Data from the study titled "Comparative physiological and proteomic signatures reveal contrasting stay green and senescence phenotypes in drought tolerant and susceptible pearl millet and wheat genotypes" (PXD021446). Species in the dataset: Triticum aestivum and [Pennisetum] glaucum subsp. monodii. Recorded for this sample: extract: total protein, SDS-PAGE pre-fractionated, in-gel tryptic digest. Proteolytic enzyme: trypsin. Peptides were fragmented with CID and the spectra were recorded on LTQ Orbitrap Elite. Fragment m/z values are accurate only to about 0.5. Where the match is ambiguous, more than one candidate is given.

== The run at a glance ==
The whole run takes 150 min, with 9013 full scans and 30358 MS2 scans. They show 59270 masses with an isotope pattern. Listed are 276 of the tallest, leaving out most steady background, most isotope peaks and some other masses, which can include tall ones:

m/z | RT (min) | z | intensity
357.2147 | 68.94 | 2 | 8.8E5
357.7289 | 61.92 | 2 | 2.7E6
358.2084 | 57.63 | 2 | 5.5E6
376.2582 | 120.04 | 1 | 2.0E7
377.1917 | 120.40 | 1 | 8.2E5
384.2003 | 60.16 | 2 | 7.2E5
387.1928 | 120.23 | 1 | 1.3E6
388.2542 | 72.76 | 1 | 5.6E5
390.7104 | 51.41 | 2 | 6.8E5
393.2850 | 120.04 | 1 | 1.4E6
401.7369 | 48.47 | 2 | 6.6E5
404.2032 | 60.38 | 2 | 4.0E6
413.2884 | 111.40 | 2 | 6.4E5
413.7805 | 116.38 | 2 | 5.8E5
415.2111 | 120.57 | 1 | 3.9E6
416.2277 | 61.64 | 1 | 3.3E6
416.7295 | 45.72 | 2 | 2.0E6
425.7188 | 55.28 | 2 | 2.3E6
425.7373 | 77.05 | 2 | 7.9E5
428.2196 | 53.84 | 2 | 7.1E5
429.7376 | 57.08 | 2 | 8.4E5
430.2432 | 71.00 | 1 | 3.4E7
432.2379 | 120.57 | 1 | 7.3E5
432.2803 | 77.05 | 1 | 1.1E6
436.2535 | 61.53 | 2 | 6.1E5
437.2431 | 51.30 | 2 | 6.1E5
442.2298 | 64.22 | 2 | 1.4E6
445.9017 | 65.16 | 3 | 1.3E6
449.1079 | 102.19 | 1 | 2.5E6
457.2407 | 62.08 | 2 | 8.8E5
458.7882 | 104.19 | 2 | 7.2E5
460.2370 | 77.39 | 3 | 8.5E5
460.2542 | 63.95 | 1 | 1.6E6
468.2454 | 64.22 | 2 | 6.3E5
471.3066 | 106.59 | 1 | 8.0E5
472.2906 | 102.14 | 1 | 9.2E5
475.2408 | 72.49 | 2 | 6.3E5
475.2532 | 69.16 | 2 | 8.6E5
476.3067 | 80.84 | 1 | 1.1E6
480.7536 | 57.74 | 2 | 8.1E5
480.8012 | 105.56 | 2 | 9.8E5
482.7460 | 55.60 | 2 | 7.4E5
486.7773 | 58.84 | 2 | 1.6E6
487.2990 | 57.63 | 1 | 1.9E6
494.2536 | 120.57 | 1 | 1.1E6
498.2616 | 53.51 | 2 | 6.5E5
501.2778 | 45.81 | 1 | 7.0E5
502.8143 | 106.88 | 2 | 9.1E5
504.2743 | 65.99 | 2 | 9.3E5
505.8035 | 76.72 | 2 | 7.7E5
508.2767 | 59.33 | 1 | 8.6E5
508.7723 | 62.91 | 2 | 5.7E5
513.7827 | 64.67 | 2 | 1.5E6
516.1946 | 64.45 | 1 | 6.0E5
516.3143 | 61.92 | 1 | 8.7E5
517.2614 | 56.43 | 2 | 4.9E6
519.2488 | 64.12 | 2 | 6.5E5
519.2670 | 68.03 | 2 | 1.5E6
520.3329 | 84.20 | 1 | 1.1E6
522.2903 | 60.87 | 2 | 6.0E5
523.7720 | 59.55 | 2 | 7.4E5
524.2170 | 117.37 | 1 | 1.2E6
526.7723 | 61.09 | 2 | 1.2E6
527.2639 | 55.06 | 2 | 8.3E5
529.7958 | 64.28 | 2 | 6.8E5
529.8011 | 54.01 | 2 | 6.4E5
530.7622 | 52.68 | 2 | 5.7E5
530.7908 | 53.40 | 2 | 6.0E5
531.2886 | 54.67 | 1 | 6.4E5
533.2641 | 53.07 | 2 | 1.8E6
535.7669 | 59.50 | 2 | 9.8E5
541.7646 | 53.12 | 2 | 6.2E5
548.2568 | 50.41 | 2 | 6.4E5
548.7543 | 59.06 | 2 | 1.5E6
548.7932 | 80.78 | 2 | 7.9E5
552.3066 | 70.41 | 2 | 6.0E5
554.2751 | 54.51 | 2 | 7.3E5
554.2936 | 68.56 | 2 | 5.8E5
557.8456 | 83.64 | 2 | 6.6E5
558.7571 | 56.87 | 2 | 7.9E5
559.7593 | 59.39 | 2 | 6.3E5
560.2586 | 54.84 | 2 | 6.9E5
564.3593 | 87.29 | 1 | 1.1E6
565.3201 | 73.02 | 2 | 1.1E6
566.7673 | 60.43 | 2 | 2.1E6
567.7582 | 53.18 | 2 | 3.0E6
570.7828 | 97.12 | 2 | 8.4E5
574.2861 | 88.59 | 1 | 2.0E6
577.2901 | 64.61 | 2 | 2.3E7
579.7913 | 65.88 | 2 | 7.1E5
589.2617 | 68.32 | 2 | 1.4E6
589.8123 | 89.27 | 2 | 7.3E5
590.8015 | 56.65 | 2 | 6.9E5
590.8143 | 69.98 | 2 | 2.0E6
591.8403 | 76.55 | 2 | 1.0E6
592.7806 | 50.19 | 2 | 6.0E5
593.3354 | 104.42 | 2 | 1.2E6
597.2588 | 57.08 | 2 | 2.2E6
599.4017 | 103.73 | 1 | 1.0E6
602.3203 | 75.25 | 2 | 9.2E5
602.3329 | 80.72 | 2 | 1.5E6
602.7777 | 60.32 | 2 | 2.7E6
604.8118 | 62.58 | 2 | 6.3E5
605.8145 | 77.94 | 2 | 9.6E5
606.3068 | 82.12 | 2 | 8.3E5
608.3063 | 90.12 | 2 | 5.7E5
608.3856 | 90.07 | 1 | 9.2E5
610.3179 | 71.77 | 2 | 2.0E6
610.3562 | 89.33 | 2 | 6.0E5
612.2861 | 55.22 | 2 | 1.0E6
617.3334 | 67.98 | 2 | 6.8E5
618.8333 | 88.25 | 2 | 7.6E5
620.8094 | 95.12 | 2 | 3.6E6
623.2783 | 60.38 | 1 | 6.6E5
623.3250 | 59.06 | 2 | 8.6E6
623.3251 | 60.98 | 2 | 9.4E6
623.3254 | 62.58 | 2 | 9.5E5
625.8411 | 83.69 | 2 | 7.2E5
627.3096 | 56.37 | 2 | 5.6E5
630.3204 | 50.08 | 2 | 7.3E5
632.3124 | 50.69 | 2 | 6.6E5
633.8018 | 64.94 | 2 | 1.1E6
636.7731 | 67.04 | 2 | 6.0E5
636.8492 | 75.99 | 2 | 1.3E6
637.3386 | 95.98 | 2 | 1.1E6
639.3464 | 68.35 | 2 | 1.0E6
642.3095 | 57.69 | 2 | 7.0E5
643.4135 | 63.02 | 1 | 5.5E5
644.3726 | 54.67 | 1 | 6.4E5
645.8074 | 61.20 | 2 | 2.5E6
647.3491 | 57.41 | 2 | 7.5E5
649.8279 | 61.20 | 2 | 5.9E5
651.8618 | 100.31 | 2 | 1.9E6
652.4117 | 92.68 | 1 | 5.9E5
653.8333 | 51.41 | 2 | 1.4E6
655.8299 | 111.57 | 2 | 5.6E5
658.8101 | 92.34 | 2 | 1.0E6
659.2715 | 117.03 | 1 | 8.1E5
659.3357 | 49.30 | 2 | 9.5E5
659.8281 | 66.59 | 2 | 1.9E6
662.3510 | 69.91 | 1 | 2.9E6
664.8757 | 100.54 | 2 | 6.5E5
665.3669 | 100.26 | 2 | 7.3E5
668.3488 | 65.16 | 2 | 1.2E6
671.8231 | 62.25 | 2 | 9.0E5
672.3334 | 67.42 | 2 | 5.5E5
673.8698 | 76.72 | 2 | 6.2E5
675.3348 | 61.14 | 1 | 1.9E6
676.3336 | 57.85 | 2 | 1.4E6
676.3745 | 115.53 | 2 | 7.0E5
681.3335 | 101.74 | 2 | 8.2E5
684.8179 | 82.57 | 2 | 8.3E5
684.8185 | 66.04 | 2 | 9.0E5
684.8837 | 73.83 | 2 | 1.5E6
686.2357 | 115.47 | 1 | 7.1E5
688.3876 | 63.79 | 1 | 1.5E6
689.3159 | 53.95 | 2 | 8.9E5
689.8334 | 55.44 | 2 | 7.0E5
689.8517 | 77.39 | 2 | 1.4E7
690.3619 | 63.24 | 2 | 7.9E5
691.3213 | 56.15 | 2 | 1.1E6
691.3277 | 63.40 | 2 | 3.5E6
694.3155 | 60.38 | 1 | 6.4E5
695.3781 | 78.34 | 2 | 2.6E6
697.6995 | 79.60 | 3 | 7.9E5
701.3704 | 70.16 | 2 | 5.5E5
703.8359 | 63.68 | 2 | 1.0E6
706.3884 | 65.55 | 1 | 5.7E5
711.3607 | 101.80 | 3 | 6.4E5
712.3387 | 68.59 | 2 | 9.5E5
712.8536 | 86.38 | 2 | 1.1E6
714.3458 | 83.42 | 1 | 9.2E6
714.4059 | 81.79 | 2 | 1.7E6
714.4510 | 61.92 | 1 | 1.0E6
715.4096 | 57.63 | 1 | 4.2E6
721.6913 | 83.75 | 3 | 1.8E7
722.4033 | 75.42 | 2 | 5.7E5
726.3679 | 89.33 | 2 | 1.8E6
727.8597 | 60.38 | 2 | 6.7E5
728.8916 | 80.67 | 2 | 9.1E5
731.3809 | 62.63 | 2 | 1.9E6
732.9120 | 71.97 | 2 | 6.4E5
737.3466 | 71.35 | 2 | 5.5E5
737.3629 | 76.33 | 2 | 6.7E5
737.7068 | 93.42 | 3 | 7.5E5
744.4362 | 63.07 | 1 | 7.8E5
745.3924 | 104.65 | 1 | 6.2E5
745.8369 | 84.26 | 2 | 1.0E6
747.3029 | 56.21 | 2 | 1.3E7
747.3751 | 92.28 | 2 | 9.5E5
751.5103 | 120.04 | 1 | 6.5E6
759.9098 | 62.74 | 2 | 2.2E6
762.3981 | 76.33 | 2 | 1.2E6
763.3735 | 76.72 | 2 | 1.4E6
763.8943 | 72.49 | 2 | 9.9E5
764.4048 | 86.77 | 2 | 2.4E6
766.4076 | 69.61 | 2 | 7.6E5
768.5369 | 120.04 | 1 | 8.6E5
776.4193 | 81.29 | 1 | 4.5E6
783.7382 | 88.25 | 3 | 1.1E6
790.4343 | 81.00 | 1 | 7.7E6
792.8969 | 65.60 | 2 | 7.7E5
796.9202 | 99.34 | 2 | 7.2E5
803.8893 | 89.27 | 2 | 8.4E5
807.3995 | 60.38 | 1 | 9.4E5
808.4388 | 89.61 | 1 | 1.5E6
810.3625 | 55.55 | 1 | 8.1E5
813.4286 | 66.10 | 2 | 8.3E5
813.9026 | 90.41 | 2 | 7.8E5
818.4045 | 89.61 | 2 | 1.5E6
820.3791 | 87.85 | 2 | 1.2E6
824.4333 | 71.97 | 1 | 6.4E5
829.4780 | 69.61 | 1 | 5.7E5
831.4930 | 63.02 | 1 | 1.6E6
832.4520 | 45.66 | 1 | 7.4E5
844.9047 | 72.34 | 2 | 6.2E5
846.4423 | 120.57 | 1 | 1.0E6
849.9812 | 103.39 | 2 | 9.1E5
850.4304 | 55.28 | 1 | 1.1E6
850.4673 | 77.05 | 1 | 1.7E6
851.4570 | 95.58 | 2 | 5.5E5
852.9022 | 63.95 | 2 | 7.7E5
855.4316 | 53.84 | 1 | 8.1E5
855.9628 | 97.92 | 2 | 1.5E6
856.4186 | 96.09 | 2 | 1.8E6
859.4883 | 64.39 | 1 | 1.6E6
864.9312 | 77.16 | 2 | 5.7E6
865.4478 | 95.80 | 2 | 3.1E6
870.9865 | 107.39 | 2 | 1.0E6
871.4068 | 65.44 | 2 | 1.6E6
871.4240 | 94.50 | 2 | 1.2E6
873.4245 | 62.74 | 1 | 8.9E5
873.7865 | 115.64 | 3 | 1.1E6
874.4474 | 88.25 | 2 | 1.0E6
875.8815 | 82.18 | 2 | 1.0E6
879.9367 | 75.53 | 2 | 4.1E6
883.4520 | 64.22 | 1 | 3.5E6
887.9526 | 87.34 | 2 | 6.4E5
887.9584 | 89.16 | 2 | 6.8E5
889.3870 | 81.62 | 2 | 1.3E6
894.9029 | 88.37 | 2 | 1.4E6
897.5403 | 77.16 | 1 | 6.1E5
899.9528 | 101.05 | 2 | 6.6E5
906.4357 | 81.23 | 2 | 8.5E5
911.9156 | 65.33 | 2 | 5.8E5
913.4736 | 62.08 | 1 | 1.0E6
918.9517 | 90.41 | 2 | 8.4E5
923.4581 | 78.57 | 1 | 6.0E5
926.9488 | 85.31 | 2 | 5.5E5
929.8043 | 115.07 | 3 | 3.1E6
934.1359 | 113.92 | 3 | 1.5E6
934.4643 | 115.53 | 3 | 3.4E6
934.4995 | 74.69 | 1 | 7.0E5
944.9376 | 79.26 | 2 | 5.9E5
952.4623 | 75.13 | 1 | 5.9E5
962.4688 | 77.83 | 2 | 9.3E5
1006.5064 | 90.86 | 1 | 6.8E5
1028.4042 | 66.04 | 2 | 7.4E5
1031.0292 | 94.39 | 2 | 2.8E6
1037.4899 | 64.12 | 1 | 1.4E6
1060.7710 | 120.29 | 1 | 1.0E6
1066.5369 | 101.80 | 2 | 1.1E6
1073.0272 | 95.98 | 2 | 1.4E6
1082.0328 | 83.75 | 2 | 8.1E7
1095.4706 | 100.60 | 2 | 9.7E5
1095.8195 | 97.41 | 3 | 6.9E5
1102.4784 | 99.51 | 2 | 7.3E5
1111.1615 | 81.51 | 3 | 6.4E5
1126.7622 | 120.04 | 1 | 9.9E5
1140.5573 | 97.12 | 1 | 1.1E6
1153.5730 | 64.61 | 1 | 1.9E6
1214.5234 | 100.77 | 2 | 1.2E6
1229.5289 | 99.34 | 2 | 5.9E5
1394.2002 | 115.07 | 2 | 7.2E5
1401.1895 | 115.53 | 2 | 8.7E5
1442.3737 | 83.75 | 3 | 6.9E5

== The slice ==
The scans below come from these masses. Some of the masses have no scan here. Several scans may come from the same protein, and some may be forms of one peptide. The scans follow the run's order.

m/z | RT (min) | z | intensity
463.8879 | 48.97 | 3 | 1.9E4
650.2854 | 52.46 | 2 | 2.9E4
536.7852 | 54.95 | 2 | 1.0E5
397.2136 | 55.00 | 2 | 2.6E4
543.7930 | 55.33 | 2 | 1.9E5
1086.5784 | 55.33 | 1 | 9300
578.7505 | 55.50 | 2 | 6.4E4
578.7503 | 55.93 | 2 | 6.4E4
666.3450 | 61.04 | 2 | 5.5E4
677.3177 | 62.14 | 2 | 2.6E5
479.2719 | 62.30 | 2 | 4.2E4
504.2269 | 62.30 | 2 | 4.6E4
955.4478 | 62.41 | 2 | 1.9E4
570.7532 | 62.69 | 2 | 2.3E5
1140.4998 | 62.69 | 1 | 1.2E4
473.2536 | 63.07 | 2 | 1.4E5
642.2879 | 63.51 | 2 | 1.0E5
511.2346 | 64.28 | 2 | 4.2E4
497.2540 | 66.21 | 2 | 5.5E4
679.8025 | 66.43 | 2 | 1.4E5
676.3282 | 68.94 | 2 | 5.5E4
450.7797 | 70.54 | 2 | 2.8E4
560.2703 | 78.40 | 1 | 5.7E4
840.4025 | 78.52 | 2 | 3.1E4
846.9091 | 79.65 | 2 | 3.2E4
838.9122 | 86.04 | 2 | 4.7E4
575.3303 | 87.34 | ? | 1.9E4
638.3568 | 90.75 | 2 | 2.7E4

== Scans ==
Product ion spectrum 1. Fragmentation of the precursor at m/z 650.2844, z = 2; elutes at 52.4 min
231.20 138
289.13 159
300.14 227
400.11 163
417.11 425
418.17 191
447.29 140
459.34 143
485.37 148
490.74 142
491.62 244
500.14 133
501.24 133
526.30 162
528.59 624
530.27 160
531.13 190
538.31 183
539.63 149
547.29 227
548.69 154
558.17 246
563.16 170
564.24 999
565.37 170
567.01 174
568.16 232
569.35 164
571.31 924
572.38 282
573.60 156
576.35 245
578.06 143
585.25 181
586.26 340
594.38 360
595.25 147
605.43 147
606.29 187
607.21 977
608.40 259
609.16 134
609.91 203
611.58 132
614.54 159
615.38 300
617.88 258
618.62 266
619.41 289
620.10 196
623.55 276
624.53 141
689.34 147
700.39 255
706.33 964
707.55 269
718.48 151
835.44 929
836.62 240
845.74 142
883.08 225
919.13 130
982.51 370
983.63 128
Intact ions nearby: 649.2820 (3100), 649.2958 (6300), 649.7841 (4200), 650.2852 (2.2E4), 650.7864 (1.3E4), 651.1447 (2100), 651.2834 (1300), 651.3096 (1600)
Annotated peaks: y2 = 289.13, b3-H2O = 300.14, y3 = 417.11, b4-H2O = 447.29, y4-NH3 or y9-H2O++ = 547.29, y4 = 564.24, y4 13C = 565.37, b5-H2O = 576.35, b5 = 594.38, b5 13C = 595.25, y10++ = 607.21, y6-NH3 = 689.34, y6 = 706.33, y7 = 835.44, y7 13C = 836.62, y8 = 982.51, y8 13C = 983.63
Candidate sequences:
  STEFEAAM[+15.9949]QNR: 99%

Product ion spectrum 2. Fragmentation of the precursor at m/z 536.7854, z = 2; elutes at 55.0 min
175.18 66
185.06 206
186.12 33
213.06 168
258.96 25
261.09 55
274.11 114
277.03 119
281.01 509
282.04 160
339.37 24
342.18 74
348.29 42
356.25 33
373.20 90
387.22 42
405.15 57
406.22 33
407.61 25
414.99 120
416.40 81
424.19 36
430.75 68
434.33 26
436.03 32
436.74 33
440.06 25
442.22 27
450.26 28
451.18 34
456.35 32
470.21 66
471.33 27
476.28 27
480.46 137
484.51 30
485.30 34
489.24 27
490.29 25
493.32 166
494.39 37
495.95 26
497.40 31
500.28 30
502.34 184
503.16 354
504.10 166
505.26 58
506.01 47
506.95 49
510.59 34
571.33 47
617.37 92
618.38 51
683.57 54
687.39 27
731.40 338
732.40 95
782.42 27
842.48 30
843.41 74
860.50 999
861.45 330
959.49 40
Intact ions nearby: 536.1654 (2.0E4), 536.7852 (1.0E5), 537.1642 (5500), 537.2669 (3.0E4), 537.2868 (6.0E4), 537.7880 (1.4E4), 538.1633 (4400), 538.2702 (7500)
Annotated peaks: y1 = 175.18, a2 = 185.06, b2 = 213.06, y2 = 274.11, b3 = 342.18, y3-NH3 = 356.25, y3 = 373.20, b4 = 456.35, y8++ = 480.46, y4-NH3 = 485.30, y4 = 502.34, b5 = 571.33, y5 = 617.37, y6 = 731.40, y6 13C = 732.40, b7-NH3 = 782.42, y7-H2O = 842.48, y7-NH3 = 843.41, y7 = 860.50, y7 13C = 861.45, y8 = 959.49
Candidate sequences:
  LVENDEVVR: 99%

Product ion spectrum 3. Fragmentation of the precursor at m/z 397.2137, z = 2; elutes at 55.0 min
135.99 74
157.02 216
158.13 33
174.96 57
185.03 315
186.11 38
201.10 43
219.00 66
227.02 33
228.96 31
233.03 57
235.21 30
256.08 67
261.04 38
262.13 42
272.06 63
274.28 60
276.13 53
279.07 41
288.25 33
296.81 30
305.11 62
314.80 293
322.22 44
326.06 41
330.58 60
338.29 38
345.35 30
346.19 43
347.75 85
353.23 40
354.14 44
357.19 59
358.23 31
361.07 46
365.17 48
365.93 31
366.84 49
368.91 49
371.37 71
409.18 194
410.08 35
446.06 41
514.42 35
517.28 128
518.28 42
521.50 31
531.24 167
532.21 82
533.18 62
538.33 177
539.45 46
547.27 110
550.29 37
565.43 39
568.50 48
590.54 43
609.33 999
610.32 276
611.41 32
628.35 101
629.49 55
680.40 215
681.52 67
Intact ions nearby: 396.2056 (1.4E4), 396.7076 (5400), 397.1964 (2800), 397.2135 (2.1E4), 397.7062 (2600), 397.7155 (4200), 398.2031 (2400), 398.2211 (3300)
Annotated peaks: a2 or y1-H2O = 157.02, y1 = 174.96, b2 = 185.03, b3 = 256.08, y2 = 262.13, y3 = 409.18, y3 13C = 410.08, y4 = 538.33, y4 13C = 539.45, y5 = 609.33, y5 13C = 610.32, y6 = 680.40, y6 13C = 681.52
Candidate sequences:
  LAAEFSR: 95%

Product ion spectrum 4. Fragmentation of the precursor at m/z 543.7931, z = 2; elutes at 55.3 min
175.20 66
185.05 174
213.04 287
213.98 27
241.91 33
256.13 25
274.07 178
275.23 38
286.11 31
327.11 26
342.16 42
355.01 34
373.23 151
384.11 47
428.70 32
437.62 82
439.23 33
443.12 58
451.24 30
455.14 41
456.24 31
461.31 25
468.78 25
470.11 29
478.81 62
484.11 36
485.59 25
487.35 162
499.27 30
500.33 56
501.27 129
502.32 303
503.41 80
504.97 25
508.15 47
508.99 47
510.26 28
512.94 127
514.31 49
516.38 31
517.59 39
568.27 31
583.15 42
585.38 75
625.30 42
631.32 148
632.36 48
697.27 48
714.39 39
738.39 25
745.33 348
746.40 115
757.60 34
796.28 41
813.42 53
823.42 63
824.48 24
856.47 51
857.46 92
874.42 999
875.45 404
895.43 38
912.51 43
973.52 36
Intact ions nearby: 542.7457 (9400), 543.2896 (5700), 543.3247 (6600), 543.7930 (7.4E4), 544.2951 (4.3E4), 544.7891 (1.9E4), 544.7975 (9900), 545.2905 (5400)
Annotated peaks: y1 = 175.20, a2 = 185.05, b2 = 213.04, y2-H2O = 256.13, y2 = 274.07, b3 = 342.16, y3 = 373.23, y7++ = 437.62, b4-NH3 = 439.23, b4 = 456.24, y8++ = 487.35, y4 = 502.32, y4 13C = 503.41, b5-NH3 = 568.27, b5 = 585.38, y5 = 631.32, y5 13C = 632.36, b6-NH3 = 697.27, b6 = 714.39, y6 = 745.33, y6 13C = 746.40, b7-NH3 = 796.28, b7 = 813.42, y7-H2O = 856.47, y7-NH3 = 857.46, y7 = 874.42, y7 13C = 875.45, b8-NH3 = 895.43, b8 = 912.51, y8 = 973.52
Candidate sequences:
  LVENEEVVR: 99%

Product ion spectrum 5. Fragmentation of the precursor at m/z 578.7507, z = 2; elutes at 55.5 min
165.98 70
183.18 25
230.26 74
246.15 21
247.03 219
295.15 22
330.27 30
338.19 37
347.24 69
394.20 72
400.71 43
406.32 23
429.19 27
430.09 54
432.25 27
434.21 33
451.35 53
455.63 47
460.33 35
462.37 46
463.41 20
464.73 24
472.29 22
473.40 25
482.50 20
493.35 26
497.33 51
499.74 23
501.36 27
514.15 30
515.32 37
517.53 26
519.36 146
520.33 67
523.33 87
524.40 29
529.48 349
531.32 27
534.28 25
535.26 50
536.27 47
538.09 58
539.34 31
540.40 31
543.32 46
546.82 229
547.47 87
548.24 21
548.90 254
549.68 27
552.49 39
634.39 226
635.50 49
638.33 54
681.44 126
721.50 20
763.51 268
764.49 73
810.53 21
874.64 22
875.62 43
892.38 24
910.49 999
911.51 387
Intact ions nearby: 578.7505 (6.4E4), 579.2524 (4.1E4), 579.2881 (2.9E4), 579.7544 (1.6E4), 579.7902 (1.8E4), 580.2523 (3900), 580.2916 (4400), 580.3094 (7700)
Annotated peaks: y2 = 246.15, b2 = 247.03, y3-NH3 = 330.27, y3 = 347.24, b3 = 394.20, y4 = 462.37, y4 13C = 463.41, y5-H2O = 501.36, y5 = 519.36, y5 13C = 520.33, b4 = 523.33, b4 13C = 524.40, y9++ = 529.48, y6 = 634.39, y6 13C = 635.50, b5 = 638.33, y7 = 763.51, y7 13C = 764.49, b7 = 810.53, y8-H2O = 892.38, y8 = 910.49
Candidate sequences:
  VM[+15.9949]FEDGDTAR: 99%

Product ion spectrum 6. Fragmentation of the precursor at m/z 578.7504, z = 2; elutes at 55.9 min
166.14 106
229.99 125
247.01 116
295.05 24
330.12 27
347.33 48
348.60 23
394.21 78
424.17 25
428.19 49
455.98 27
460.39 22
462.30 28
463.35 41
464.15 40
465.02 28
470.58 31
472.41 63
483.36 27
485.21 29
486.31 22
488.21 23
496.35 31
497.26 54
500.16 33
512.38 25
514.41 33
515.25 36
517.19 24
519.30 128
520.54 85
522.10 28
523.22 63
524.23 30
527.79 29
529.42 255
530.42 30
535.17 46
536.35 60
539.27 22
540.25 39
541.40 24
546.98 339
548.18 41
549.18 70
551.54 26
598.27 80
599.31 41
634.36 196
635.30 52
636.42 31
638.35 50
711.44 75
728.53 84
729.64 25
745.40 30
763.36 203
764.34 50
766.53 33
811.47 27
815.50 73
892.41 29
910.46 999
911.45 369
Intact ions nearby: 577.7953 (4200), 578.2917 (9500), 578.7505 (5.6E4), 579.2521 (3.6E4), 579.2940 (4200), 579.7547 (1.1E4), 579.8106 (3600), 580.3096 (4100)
Same precursor as scan 5 and at about the same time. Shared peaks include that scan's b5, y3, y4, y5, y6, y7, y8 and y9++.
Annotated peaks: b2 = 247.01, y3 = 347.33, b3 = 394.21, y4 = 462.30, y5 = 519.30, b4 = 523.22, y9++ = 529.42, y6 = 634.36, y6 13C = 635.30, b5 = 638.35, y7-H2O = 745.40, y7 = 763.36, y7 13C = 764.34, y8-H2O = 892.41, y8 = 910.46
Candidate sequences:
  VM[+15.9949]FEDGDTAR: 99%

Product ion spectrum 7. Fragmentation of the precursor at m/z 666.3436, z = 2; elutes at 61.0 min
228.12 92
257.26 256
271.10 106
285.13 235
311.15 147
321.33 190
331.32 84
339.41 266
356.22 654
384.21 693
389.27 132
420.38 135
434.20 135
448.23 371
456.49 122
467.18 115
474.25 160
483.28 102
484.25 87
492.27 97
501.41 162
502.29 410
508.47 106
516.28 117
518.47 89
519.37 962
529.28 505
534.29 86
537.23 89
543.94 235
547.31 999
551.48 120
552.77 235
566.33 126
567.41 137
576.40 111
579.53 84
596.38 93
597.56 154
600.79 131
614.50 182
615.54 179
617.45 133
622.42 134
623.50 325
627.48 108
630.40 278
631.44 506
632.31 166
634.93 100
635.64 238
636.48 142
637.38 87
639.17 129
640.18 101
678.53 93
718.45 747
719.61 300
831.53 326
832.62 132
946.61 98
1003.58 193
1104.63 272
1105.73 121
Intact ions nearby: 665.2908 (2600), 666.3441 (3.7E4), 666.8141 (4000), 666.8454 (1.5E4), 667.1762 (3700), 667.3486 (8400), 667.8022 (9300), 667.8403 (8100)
Annotated peaks: b2 = 228.12, b3-H2O = 311.15, y3 = 321.33, y4 = 420.38, b5-H2O = 483.28, b5 = 501.41, y10++ = 502.29, y5 = 534.29, b6-H2O = 596.38, y6 = 631.44, y6 13C = 632.31, y7 = 718.45, y7 13C = 719.61, y8 = 831.53, y8 13C = 832.62, y9 = 946.61, y10 = 1003.58, y11 = 1104.63, y11 13C = 1105.73
Candidate sequences:
  LNTGDISPNVSSK: 99%

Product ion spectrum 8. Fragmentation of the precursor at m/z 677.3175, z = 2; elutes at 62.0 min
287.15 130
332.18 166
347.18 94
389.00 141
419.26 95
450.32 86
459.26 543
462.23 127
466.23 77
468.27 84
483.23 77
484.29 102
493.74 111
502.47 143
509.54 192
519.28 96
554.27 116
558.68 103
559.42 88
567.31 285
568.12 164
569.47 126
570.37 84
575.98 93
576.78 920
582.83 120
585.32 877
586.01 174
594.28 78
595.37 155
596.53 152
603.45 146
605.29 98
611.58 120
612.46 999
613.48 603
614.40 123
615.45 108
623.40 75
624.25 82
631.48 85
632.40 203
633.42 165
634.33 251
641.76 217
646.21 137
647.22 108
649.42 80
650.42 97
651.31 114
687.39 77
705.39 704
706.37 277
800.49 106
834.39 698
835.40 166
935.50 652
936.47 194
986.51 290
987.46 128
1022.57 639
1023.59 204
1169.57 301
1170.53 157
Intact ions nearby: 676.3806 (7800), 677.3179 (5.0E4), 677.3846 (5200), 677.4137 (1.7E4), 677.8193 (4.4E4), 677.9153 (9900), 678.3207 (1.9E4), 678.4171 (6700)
Annotated peaks: b3 = 332.18, y3 = 347.18, b4 = 419.26, y8-H2O++ = 459.26, y4 = 462.23, y8++ = 468.27, y10++ = 585.32, b6 = 649.42, y6-H2O = 687.39, y6 = 705.39, y6 13C = 706.37, y7 = 834.39, y7 13C = 835.40, y8 = 935.50, y8 13C = 936.47, y9 = 1022.57, y9 13C = 1023.59, y10 = 1169.57, y10 13C = 1170.53
Candidate sequences:
  IAFSTEENDATR: 99%

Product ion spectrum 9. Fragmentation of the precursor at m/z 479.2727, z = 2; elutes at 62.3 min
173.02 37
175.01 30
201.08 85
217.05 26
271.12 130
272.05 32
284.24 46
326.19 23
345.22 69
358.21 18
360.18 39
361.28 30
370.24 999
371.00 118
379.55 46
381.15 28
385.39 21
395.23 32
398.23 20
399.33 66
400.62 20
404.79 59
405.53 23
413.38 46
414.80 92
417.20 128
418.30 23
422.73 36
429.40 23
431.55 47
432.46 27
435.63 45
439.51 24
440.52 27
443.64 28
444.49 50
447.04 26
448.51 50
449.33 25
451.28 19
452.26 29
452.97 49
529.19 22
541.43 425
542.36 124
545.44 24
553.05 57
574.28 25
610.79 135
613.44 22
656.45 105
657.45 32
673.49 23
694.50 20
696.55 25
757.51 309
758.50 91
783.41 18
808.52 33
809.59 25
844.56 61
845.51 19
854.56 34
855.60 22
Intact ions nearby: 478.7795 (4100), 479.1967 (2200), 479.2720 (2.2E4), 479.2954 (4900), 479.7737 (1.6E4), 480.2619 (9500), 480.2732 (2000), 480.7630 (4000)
Annotated peaks: b2 = 201.08, y5++ or y2-NH3 = 271.12, b3-H2O = 284.24, y3 = 345.22, y7-H2O++ = 370.24, b4-H2O = 399.33, b4 = 417.20, b4 13C = 418.30, y4 = 444.49, y5 = 541.43, y5 13C = 542.36, b6 = 613.44, y6 = 656.45, y6 13C = 657.45, y7 = 757.51, y7 13C = 758.50, b8 = 783.41, y8 = 844.56, y8 13C = 845.51
Candidate sequences:
  LSTDPVGIR: 99%

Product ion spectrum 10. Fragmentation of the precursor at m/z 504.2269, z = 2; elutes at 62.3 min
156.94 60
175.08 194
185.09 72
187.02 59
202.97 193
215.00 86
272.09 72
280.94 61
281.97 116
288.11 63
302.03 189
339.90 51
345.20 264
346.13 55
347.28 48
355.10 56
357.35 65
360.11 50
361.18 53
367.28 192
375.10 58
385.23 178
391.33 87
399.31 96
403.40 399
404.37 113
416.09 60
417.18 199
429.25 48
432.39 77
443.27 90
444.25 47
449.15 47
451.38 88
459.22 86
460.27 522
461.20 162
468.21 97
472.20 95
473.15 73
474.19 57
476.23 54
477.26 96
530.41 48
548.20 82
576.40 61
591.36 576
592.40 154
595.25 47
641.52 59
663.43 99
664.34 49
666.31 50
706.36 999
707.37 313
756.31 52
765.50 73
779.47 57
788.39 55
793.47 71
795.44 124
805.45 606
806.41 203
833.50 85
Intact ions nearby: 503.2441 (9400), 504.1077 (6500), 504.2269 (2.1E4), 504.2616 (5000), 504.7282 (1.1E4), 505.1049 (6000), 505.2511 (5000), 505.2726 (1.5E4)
Annotated peaks: a2 or y1 = 175.08, b2-H2O = 185.09, b2 = 202.97, b3 = 302.03, y3 = 345.20, y7++ = 403.40, b4 = 417.18, y4-NH3 = 443.27, y4 = 460.27, y4 13C = 461.20, b5 = 548.20, y5 = 591.36, y5 13C = 592.40, y6 = 706.36, y6 13C = 707.37, y7-NH3 = 788.39, y7 = 805.45, y7 13C = 806.41
Candidate sequences:
  SDVDMDGIR: 99%

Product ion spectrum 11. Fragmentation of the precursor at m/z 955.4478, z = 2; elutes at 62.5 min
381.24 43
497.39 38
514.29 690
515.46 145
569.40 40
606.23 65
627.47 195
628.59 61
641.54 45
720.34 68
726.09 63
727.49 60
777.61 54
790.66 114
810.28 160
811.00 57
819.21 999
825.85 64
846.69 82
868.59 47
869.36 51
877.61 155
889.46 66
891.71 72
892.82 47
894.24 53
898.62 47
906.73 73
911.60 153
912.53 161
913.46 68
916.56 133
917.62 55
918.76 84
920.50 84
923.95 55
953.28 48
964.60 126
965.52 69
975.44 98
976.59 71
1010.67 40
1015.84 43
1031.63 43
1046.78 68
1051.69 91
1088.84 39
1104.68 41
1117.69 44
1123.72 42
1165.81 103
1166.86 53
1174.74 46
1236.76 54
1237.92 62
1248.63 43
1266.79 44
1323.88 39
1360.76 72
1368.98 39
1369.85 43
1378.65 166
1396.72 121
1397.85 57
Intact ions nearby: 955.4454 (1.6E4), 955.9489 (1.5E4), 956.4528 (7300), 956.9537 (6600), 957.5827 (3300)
Annotated peaks: y4-NH3 = 497.39, y4 = 514.29, y4 13C = 515.46, b6-H2O = 569.40, y5 = 627.47, y5 13C = 628.59, b8-H2O = 727.49, y6 = 790.66, y15-H2O++ = 810.28, y15++ = 819.21, y7 = 877.61, y8 = 964.60, y8 13C = 965.52, y9 = 1051.69, y10 = 1165.81, y10 13C = 1166.86, y11 = 1236.76, y12 = 1323.88, b14-H2O = 1378.65, b14 = 1396.72, b14 13C = 1397.85
Candidate sequences:
  SSVPESSANSSSYLPNQR: 99%

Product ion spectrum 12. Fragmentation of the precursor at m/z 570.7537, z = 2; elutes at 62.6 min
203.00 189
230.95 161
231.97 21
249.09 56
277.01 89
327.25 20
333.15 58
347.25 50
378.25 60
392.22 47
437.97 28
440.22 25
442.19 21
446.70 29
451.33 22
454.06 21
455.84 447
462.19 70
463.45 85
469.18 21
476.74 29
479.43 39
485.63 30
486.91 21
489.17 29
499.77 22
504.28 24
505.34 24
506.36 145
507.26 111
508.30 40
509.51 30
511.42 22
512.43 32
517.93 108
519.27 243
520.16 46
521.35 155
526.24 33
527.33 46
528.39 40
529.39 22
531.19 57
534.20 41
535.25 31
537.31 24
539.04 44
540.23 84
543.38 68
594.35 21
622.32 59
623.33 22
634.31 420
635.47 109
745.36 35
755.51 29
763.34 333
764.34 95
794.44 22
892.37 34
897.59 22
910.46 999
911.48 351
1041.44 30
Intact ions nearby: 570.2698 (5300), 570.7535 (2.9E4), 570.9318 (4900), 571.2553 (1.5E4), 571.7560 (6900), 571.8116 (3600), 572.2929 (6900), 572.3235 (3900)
Relative to scan 6, the neutral mass is about 15.99 Da lighter. The peaks in common include scan 6's y3, y4, y5, y6, y7 and y8. Moved by the same mass, divided by the ion's charge: scan 6's b3 to 378.25, b4 to 507.26, b5 to 622.32, y9++ to 521.35.
Annotated peaks: a2 = 203.00, y3 = 347.25, b3 = 378.25, y8++ = 455.84, y4 = 462.19, b4-H2O = 489.17, b4 = 507.26, b4 13C = 508.30, y5 = 519.27, y5 13C = 520.16, y9++ = 521.35, b5 = 622.32, b5 13C = 623.33, y6 = 634.31, y6 13C = 635.47, y7-H2O = 745.36, y7 = 763.34, y7 13C = 764.34, b7 = 794.44, y8-H2O = 892.37, y8 = 910.46, y8 13C = 911.48, y9 = 1041.44
Candidate sequences:
  VMFEDGDTAR: 99%

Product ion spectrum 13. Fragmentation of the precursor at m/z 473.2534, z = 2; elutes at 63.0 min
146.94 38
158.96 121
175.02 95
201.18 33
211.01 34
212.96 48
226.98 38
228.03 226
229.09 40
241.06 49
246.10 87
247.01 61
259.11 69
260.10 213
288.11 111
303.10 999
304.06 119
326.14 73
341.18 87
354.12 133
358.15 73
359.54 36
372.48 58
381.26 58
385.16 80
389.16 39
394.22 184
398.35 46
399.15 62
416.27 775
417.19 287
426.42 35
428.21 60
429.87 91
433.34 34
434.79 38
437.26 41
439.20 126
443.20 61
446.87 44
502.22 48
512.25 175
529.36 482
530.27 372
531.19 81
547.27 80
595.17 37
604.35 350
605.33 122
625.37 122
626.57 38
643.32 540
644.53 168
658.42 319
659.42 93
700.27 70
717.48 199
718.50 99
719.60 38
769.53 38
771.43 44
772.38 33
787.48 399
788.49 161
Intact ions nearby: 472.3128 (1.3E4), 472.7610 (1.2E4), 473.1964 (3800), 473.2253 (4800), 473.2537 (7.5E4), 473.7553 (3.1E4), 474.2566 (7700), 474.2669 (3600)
Annotated peaks: b2 = 158.96, y1 = 175.02, y2 = 246.10, a3 = 260.10, b3 = 288.11, y3 = 303.10, a4 = 389.16, y7++ = 394.22, y4 = 416.27, b4 = 417.19, y8++ = 429.87, a5 = 502.22, b5-H2O = 512.25, y5 = 529.36, b6-H2O = 625.37, b6 = 643.32, y6 = 658.42, y6 13C = 659.42, b7 = 700.27, b8 = 771.43, y7 = 787.48, y7 13C = 788.49
Candidate sequences:
  SAEELLGAR: 99%

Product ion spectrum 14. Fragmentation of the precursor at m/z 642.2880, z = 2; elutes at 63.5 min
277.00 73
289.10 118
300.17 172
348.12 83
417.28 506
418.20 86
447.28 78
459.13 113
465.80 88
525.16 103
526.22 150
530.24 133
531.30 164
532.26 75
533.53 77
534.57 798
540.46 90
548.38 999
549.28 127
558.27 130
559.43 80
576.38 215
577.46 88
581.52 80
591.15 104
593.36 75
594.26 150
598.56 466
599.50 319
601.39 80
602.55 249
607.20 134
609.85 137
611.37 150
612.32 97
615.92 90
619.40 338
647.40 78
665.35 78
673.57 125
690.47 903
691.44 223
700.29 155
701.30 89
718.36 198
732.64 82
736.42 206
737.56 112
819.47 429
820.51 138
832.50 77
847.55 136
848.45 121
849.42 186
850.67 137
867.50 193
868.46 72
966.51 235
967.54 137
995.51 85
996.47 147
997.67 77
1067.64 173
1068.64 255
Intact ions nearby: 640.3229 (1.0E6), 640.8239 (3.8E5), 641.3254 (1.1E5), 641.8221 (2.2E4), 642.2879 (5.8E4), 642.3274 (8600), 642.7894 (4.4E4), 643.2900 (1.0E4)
Against scan 1, the neutral mass is about 15.99 Da lighter. Shared peaks include that scan's b5 and y3. Moved by the same mass: that scan's y4 to 548.38, y6 to 690.47, y7 to 819.47, y8 to 966.51.
Annotated peaks: b3-H2O = 300.17, y3 = 417.28, y3 13C = 418.20, b4-H2O = 447.28, y4-NH3 = 531.30, y4-NH3 13C = 532.26, y4 = 548.38, y4 13C = 549.28, b5-H2O = 576.38, b5-H2O 13C = 577.46, b5 = 594.26, y5-H2O = 601.39, y5 = 619.40, b6-H2O = 647.40, b6 = 665.35, y6 = 690.47, y6 13C = 691.44, b7-H2O = 718.36, b7 = 736.42, b7 13C = 737.56, y7 = 819.47, y7 13C = 820.51, b8-H2O = 849.42, b8 = 867.50, b8 13C = 868.46, y8 = 966.51, y8 13C = 967.54, b9 = 995.51
Candidate sequences:
  STEFEAAMQNR: 99%

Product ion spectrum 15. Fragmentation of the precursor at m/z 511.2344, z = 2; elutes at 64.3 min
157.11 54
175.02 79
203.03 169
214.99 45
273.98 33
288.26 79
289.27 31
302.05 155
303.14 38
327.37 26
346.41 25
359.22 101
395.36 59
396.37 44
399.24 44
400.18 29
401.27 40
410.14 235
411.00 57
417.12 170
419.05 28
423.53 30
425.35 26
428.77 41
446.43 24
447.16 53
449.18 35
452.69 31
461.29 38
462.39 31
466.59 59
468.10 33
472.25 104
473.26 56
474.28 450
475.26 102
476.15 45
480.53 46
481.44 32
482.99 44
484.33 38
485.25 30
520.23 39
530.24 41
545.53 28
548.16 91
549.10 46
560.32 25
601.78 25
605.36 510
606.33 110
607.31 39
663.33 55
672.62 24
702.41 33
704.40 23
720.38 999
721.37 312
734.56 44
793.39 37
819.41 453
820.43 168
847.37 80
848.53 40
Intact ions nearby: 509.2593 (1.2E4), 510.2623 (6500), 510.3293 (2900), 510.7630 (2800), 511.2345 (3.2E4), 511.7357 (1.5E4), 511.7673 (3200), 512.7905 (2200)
Annotated peaks: y1-H2O = 157.11, b2 = 203.03, y2 = 288.26, b3 = 302.05, y3 = 359.22, b4-H2O = 399.24, y7++ = 410.14, b4 = 417.12, y4 = 474.28, y4 13C = 475.26, a5 = 520.23, b5-H2O = 530.24, b5 = 548.16, y5 = 605.36, y5 13C = 606.33, b6 = 663.33, y6-H2O = 702.41, y6 = 720.38, y6 13C = 721.37, y7 = 819.41, y7 13C = 820.43, b8 = 847.37, b8 13C = 848.53
Candidate sequences:
  SDVDMDAIR: 99%

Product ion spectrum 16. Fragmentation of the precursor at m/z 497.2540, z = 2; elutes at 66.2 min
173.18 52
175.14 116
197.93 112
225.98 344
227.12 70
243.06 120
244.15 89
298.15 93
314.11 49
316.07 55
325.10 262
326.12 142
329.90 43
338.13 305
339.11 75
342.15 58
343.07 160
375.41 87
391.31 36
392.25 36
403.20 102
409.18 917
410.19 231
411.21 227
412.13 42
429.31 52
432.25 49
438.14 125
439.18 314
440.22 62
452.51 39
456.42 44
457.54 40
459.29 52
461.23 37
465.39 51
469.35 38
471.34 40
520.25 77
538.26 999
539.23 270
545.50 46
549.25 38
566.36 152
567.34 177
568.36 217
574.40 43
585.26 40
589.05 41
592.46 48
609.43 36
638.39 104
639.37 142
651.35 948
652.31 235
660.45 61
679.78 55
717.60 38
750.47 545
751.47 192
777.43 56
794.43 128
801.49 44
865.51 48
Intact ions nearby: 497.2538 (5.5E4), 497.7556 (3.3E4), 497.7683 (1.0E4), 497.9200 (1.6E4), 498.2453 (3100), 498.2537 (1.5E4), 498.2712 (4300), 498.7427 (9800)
Annotated peaks: y1 = 175.14, b3-H2O = 325.10, y2 = 338.13, b3 = 343.07, y3-H2O = 391.31, y3-NH3 = 392.25, y3 = 409.18, y3 13C = 410.19, b4-H2O = 438.14, b4-NH3 = 439.18, b4-NH3 13C = 440.22, y4-H2O = 520.25, y4 = 538.26, y4 13C = 539.23, b5-H2O = 567.34, b5-NH3 = 568.36, b5 = 585.26, b6-H2O = 638.39, b6-NH3 = 639.37, y5 = 651.35, y5 13C = 652.31, y6 = 750.47, y6 13C = 751.47, y7 = 865.51
Candidate sequences:
  QDVLEAYR: 99%

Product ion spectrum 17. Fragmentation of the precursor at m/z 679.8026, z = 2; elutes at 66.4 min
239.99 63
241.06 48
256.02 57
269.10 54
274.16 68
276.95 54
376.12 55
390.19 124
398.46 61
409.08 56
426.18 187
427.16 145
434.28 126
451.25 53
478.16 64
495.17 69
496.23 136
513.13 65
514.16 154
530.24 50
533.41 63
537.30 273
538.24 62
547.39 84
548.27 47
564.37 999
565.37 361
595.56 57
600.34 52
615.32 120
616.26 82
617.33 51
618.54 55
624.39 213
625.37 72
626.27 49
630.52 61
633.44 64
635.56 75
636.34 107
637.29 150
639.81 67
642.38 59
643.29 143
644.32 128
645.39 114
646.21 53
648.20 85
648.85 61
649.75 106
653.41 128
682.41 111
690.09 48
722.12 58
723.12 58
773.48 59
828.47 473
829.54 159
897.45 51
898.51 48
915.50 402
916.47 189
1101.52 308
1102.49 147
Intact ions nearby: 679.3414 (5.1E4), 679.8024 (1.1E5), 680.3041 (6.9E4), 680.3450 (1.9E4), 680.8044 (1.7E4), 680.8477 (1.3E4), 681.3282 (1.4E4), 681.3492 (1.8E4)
Annotated peaks: y3 = 390.19, b4-H2O = 426.18, b5-H2O = 513.13, b5-NH3 = 514.16, y4 = 537.30, y4 13C = 538.24, y5 = 624.39, y5 13C = 625.37, y7 = 828.47, y7 13C = 829.54, y8-H2O = 897.45, y8 = 915.50, y8 13C = 916.47, y10 = 1101.52, y10 13C = 1102.49
Candidate sequences:
  QEGESFGSFTNR: 99%

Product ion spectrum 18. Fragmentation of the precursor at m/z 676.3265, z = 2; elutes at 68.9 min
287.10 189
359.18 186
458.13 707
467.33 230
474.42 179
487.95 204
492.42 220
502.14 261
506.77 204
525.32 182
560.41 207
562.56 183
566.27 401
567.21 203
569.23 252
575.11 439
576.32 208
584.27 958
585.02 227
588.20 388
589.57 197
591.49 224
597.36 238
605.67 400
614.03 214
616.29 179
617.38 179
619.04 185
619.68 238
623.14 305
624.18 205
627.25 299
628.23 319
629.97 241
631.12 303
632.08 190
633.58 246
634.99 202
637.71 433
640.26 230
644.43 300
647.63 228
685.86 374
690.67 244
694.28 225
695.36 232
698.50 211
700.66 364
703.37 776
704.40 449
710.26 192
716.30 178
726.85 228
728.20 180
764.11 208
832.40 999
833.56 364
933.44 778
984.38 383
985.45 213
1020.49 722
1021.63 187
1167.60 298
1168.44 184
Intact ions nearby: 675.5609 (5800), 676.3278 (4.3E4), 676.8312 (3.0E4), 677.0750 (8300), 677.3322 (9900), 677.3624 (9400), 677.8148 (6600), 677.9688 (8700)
Annotated peaks: y3 = 359.18, y8++ = 467.33, y4 = 474.42, y10++ = 584.27, y5 = 588.20, y6 = 703.37, y6 13C = 704.40, y7 = 832.40, y7 13C = 833.56, y8 = 933.44, y9 = 1020.49, y9 13C = 1021.63, y10 = 1167.60, y10 13C = 1168.44
Candidate sequences:
  IAFSTEDNDAIR: 99%

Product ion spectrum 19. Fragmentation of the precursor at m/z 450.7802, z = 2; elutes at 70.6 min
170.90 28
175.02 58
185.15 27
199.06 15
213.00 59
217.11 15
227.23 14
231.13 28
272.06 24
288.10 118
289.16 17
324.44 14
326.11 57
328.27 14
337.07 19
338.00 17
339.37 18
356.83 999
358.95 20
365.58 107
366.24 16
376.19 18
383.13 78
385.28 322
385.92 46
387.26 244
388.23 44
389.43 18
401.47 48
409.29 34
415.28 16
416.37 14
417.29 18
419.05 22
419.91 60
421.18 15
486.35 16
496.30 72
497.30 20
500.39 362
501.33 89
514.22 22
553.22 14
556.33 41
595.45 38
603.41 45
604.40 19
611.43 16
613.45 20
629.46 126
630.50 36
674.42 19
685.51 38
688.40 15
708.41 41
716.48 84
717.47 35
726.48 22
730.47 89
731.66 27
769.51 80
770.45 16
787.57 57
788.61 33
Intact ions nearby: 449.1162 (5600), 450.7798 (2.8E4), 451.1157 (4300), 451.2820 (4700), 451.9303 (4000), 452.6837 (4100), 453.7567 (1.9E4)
Annotated peaks: y1 = 175.02, b3 = 272.06, y2 = 288.10, y6-H2O++ = 356.83, y6++ = 365.58, b4-H2O = 383.13, y7-H2O++ = 385.28, y3 = 387.26, y3 13C = 388.23, b5-H2O = 496.30, b5-H2O 13C = 497.30, y4 = 500.39, y4 13C = 501.33, b5 = 514.22, b6-H2O = 595.45, y5 = 629.46, y5 13C = 630.50, b7-H2O = 708.41, b7 = 726.48, y6 = 730.47, y6 13C = 731.66, y7-H2O = 769.51, y7 = 787.57, y7 13C = 788.61
Candidate sequences:
  LGTELVLR: 99%

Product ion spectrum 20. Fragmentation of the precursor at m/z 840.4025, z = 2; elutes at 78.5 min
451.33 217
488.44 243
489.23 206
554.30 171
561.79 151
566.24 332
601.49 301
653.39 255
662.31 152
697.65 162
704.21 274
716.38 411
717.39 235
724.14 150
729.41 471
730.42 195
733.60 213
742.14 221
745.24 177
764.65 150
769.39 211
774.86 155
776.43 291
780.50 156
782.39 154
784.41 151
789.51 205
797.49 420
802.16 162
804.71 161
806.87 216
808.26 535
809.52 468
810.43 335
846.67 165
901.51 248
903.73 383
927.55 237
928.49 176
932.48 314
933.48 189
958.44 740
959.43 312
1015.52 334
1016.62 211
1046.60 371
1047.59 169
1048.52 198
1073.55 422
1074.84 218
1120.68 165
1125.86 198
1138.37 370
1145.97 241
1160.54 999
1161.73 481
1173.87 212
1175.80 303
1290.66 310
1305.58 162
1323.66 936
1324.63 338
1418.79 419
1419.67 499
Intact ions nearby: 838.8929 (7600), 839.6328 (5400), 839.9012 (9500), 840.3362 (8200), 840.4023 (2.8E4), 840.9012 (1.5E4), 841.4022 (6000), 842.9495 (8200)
Annotated peaks: y4 = 488.44, y5 = 601.49, y6 = 716.38, y6 13C = 717.39, b7-H2O = 729.41, b7-H2O 13C = 730.42, y8 = 932.48, y8 13C = 933.48, y9 = 1046.60, y9 13C = 1047.59, y10 = 1175.80, y11 = 1290.66, y13 = 1418.79
Candidate sequences:
  LM[+15.9949]GADENSEDLSILR picked at isotope +1: 90%

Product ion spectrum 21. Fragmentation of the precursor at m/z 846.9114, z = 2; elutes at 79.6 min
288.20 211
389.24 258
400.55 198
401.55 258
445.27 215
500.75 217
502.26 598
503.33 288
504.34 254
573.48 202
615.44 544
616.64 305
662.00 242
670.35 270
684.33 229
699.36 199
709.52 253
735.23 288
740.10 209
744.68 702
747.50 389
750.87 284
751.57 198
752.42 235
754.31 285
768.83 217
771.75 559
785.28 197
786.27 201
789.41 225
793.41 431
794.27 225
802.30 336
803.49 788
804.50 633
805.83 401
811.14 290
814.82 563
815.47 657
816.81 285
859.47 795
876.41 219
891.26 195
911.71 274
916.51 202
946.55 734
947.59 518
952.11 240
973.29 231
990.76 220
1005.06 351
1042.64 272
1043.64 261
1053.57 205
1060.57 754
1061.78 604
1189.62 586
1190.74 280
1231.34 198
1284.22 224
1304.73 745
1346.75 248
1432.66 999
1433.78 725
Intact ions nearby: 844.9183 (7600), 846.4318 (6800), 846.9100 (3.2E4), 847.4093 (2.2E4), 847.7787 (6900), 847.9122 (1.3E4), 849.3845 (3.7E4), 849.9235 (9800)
Annotated peaks: y2 = 288.20, b4 = 389.24, y4 = 502.26, y5 = 615.44, y7 = 859.47, y8 = 946.55, y8 13C = 947.59, y9 = 1060.57, y10 = 1189.62, y10 13C = 1190.74, y11 = 1304.73, y13 = 1432.66, y13 13C = 1433.78
Candidate sequences:
  LM[+15.9949]GADENSDELTILR: 99%

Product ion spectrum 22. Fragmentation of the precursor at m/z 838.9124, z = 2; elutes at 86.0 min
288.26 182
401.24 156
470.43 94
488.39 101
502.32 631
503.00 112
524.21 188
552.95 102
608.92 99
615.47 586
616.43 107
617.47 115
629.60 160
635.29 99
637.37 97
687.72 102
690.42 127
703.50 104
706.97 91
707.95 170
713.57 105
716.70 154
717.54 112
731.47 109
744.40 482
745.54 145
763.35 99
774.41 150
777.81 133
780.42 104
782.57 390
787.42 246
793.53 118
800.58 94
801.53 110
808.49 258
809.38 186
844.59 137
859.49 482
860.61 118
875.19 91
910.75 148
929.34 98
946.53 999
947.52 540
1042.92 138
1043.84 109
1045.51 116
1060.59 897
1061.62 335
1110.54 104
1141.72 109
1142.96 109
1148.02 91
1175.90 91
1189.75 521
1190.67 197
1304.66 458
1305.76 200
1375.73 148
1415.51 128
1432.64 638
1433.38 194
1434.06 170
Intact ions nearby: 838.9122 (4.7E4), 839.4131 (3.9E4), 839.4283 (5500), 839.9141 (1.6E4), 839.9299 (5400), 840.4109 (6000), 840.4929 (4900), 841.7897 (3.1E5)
Compared with scan 21, the neutral mass is about 16.00 Da lighter. Shared peaks include that scan's y4, y5, y7, y8, y9, y10, y11 and y13.
Annotated peaks: y2 = 288.26, y3 = 401.24, y4 = 502.32, y5 = 615.47, y5 13C = 616.43, y6 = 744.40, y6 13C = 745.54, y14++ = 782.57, y7 = 859.49, y7 13C = 860.61, y8 = 946.53, y8 13C = 947.52, y9 = 1060.59, y9 13C = 1061.62, y10 = 1189.75, y10 13C = 1190.67, y11 = 1304.66, y11 13C = 1305.76, y12 = 1375.73, y13 = 1432.64
Candidate sequences:
  LMGADENSDELTILR: 99%

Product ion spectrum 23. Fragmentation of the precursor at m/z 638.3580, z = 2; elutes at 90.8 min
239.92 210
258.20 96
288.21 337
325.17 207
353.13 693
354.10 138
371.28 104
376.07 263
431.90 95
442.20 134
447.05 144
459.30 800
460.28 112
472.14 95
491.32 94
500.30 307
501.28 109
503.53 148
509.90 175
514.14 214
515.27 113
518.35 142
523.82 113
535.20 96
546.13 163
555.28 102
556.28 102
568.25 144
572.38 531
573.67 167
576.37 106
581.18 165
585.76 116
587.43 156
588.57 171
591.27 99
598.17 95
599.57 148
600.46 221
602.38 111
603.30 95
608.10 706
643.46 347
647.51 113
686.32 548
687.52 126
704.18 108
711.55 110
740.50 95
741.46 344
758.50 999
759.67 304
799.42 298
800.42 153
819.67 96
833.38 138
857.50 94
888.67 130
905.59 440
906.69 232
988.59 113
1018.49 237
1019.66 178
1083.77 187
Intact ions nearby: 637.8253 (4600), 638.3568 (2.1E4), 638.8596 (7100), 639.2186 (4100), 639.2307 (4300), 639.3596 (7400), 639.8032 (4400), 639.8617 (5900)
Annotated peaks: b2 = 258.20, y2 = 288.21, b3-H2O = 353.13, b3 = 371.28, y3 = 459.30, y3 13C = 460.28, b4-H2O = 500.30, y8++ = 509.90, b4 = 518.35, y4 = 572.38, y5 = 643.46, b6-H2O = 686.32, b6-H2O 13C = 687.52, y6-H2O = 740.50, y6-NH3 = 741.46, y6 = 758.50, y6 13C = 759.67, b7-H2O = 799.42, y7 = 905.59, y7 13C = 906.69, b8 = 988.59, y8 = 1018.49, y8 13C = 1019.66
Candidate sequences:
  EQLFDALK[+43.0058]IR: 90%

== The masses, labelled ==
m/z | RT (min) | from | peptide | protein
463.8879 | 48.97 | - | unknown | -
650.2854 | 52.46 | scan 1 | STEFEAAM[+15.9949]QNR | Sec16 Sec23-binding domain-containing protein (A0A9R1EQL3)
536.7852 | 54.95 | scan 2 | LVENDEVVR | Annexin (A0A3B5YYB6)
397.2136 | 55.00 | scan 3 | LAAEFSR | Annexin (A0A3B5YYB6)
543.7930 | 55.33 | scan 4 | LVENEEVVR | a variant or close relative of Annexin (A0A3B5YYB6)
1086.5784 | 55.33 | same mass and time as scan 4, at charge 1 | LVENEEVVR | a variant or close relative of Annexin (A0A3B5YYB6)
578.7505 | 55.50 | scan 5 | VM[+15.9949]FEDGDTAR | Sec16 Sec23-binding domain-containing protein (A0A9R1EQL3)
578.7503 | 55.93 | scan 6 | VM[+15.9949]FEDGDTAR | Sec16 Sec23-binding domain-containing protein (A0A9R1EQL3)
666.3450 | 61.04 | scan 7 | LNTGDISPNVSSK | Sec16 Sec23-binding domain-containing protein (A0A9R1EQL3)
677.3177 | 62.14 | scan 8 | IAFSTEENDATR | Sec16 Sec23-binding domain-containing protein (A0A9R1EQL3)
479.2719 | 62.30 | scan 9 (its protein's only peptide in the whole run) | LSTDPVGIR | Bacterial surface antigen (D15) domain-containing protein (A0A3B5ZZ24) (rests on one peptide)
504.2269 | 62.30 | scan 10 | SDVDMDGIR | Annexin (A0A3B5YYB6)
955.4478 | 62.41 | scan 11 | SSVPESSANSSSYLPNQR | Sec16 Sec23-binding domain-containing protein (A0A9R1EQL3)
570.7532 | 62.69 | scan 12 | VMFEDGDTAR | Sec16 Sec23-binding domain-containing protein (A0A9R1EQL3)
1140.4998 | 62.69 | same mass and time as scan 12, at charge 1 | VMFEDGDTAR | Sec16 Sec23-binding domain-containing protein (A0A9R1EQL3)
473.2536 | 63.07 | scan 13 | SAEELLGAR | Annexin (A0A3B5YYB6)
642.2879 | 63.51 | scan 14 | STEFEAAMQNR | Sec16 Sec23-binding domain-containing protein (A0A9R1EQL3)
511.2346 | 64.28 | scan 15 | SDVDMDAIR | a variant or close relative of Annexin (A0A3B5YYB6)
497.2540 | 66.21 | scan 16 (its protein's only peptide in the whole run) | QDVLEAYR | MGS-like domain-containing protein (A0A3B6ETK4) (rests on one peptide)
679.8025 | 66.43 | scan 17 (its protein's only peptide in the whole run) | QEGESFGSFTNR | assimilatory sulfite reductase (ferredoxin) (A0A9R1ISG7) (rests on one peptide)
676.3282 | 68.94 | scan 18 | IAFSTEDNDAIR | a variant or close relative of Sec16 Sec23-binding domain-containing protein (A0A9R1EQL3)
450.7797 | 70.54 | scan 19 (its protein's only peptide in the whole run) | LGTELVLR | soluble epoxide hydrolase (A0A9R1IAN1) (rests on one peptide)
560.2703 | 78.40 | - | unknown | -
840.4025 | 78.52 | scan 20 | LM[+15.9949]GADENSEDLSILR picked at isotope +1 | Sec16 Sec23-binding domain-containing protein (A0A9R1EQL3)
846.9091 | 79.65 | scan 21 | LM[+15.9949]GADENSDELTILR | a variant or close relative of Sec16 Sec23-binding domain-containing protein (A0A9R1EQL3)
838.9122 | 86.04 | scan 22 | LMGADENSDELTILR | a variant or close relative of Sec16 Sec23-binding domain-containing protein (A0A9R1EQL3)
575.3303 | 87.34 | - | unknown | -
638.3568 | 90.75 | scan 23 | EQLFDALK[+43.0058]IR | Aspartate aminotransferase (A0A9R1FM13)

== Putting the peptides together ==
- Scans 1, 5, 6, 7, 8, 11, 12, 14, 18, 20, 21 and 22: 8 peptides of Sec16 Sec23-binding domain-containing protein (CAMPLR22A2D_LOCUS1188, A0A9R1EQL3, Triticum aestivum) or of its close relatives.
- Scans 2, 3, 4, 10, 13 and 15: 6 peptides of Annexin (LOC123092520, A0A3B5YYB6, Triticum aestivum) or of its close relatives.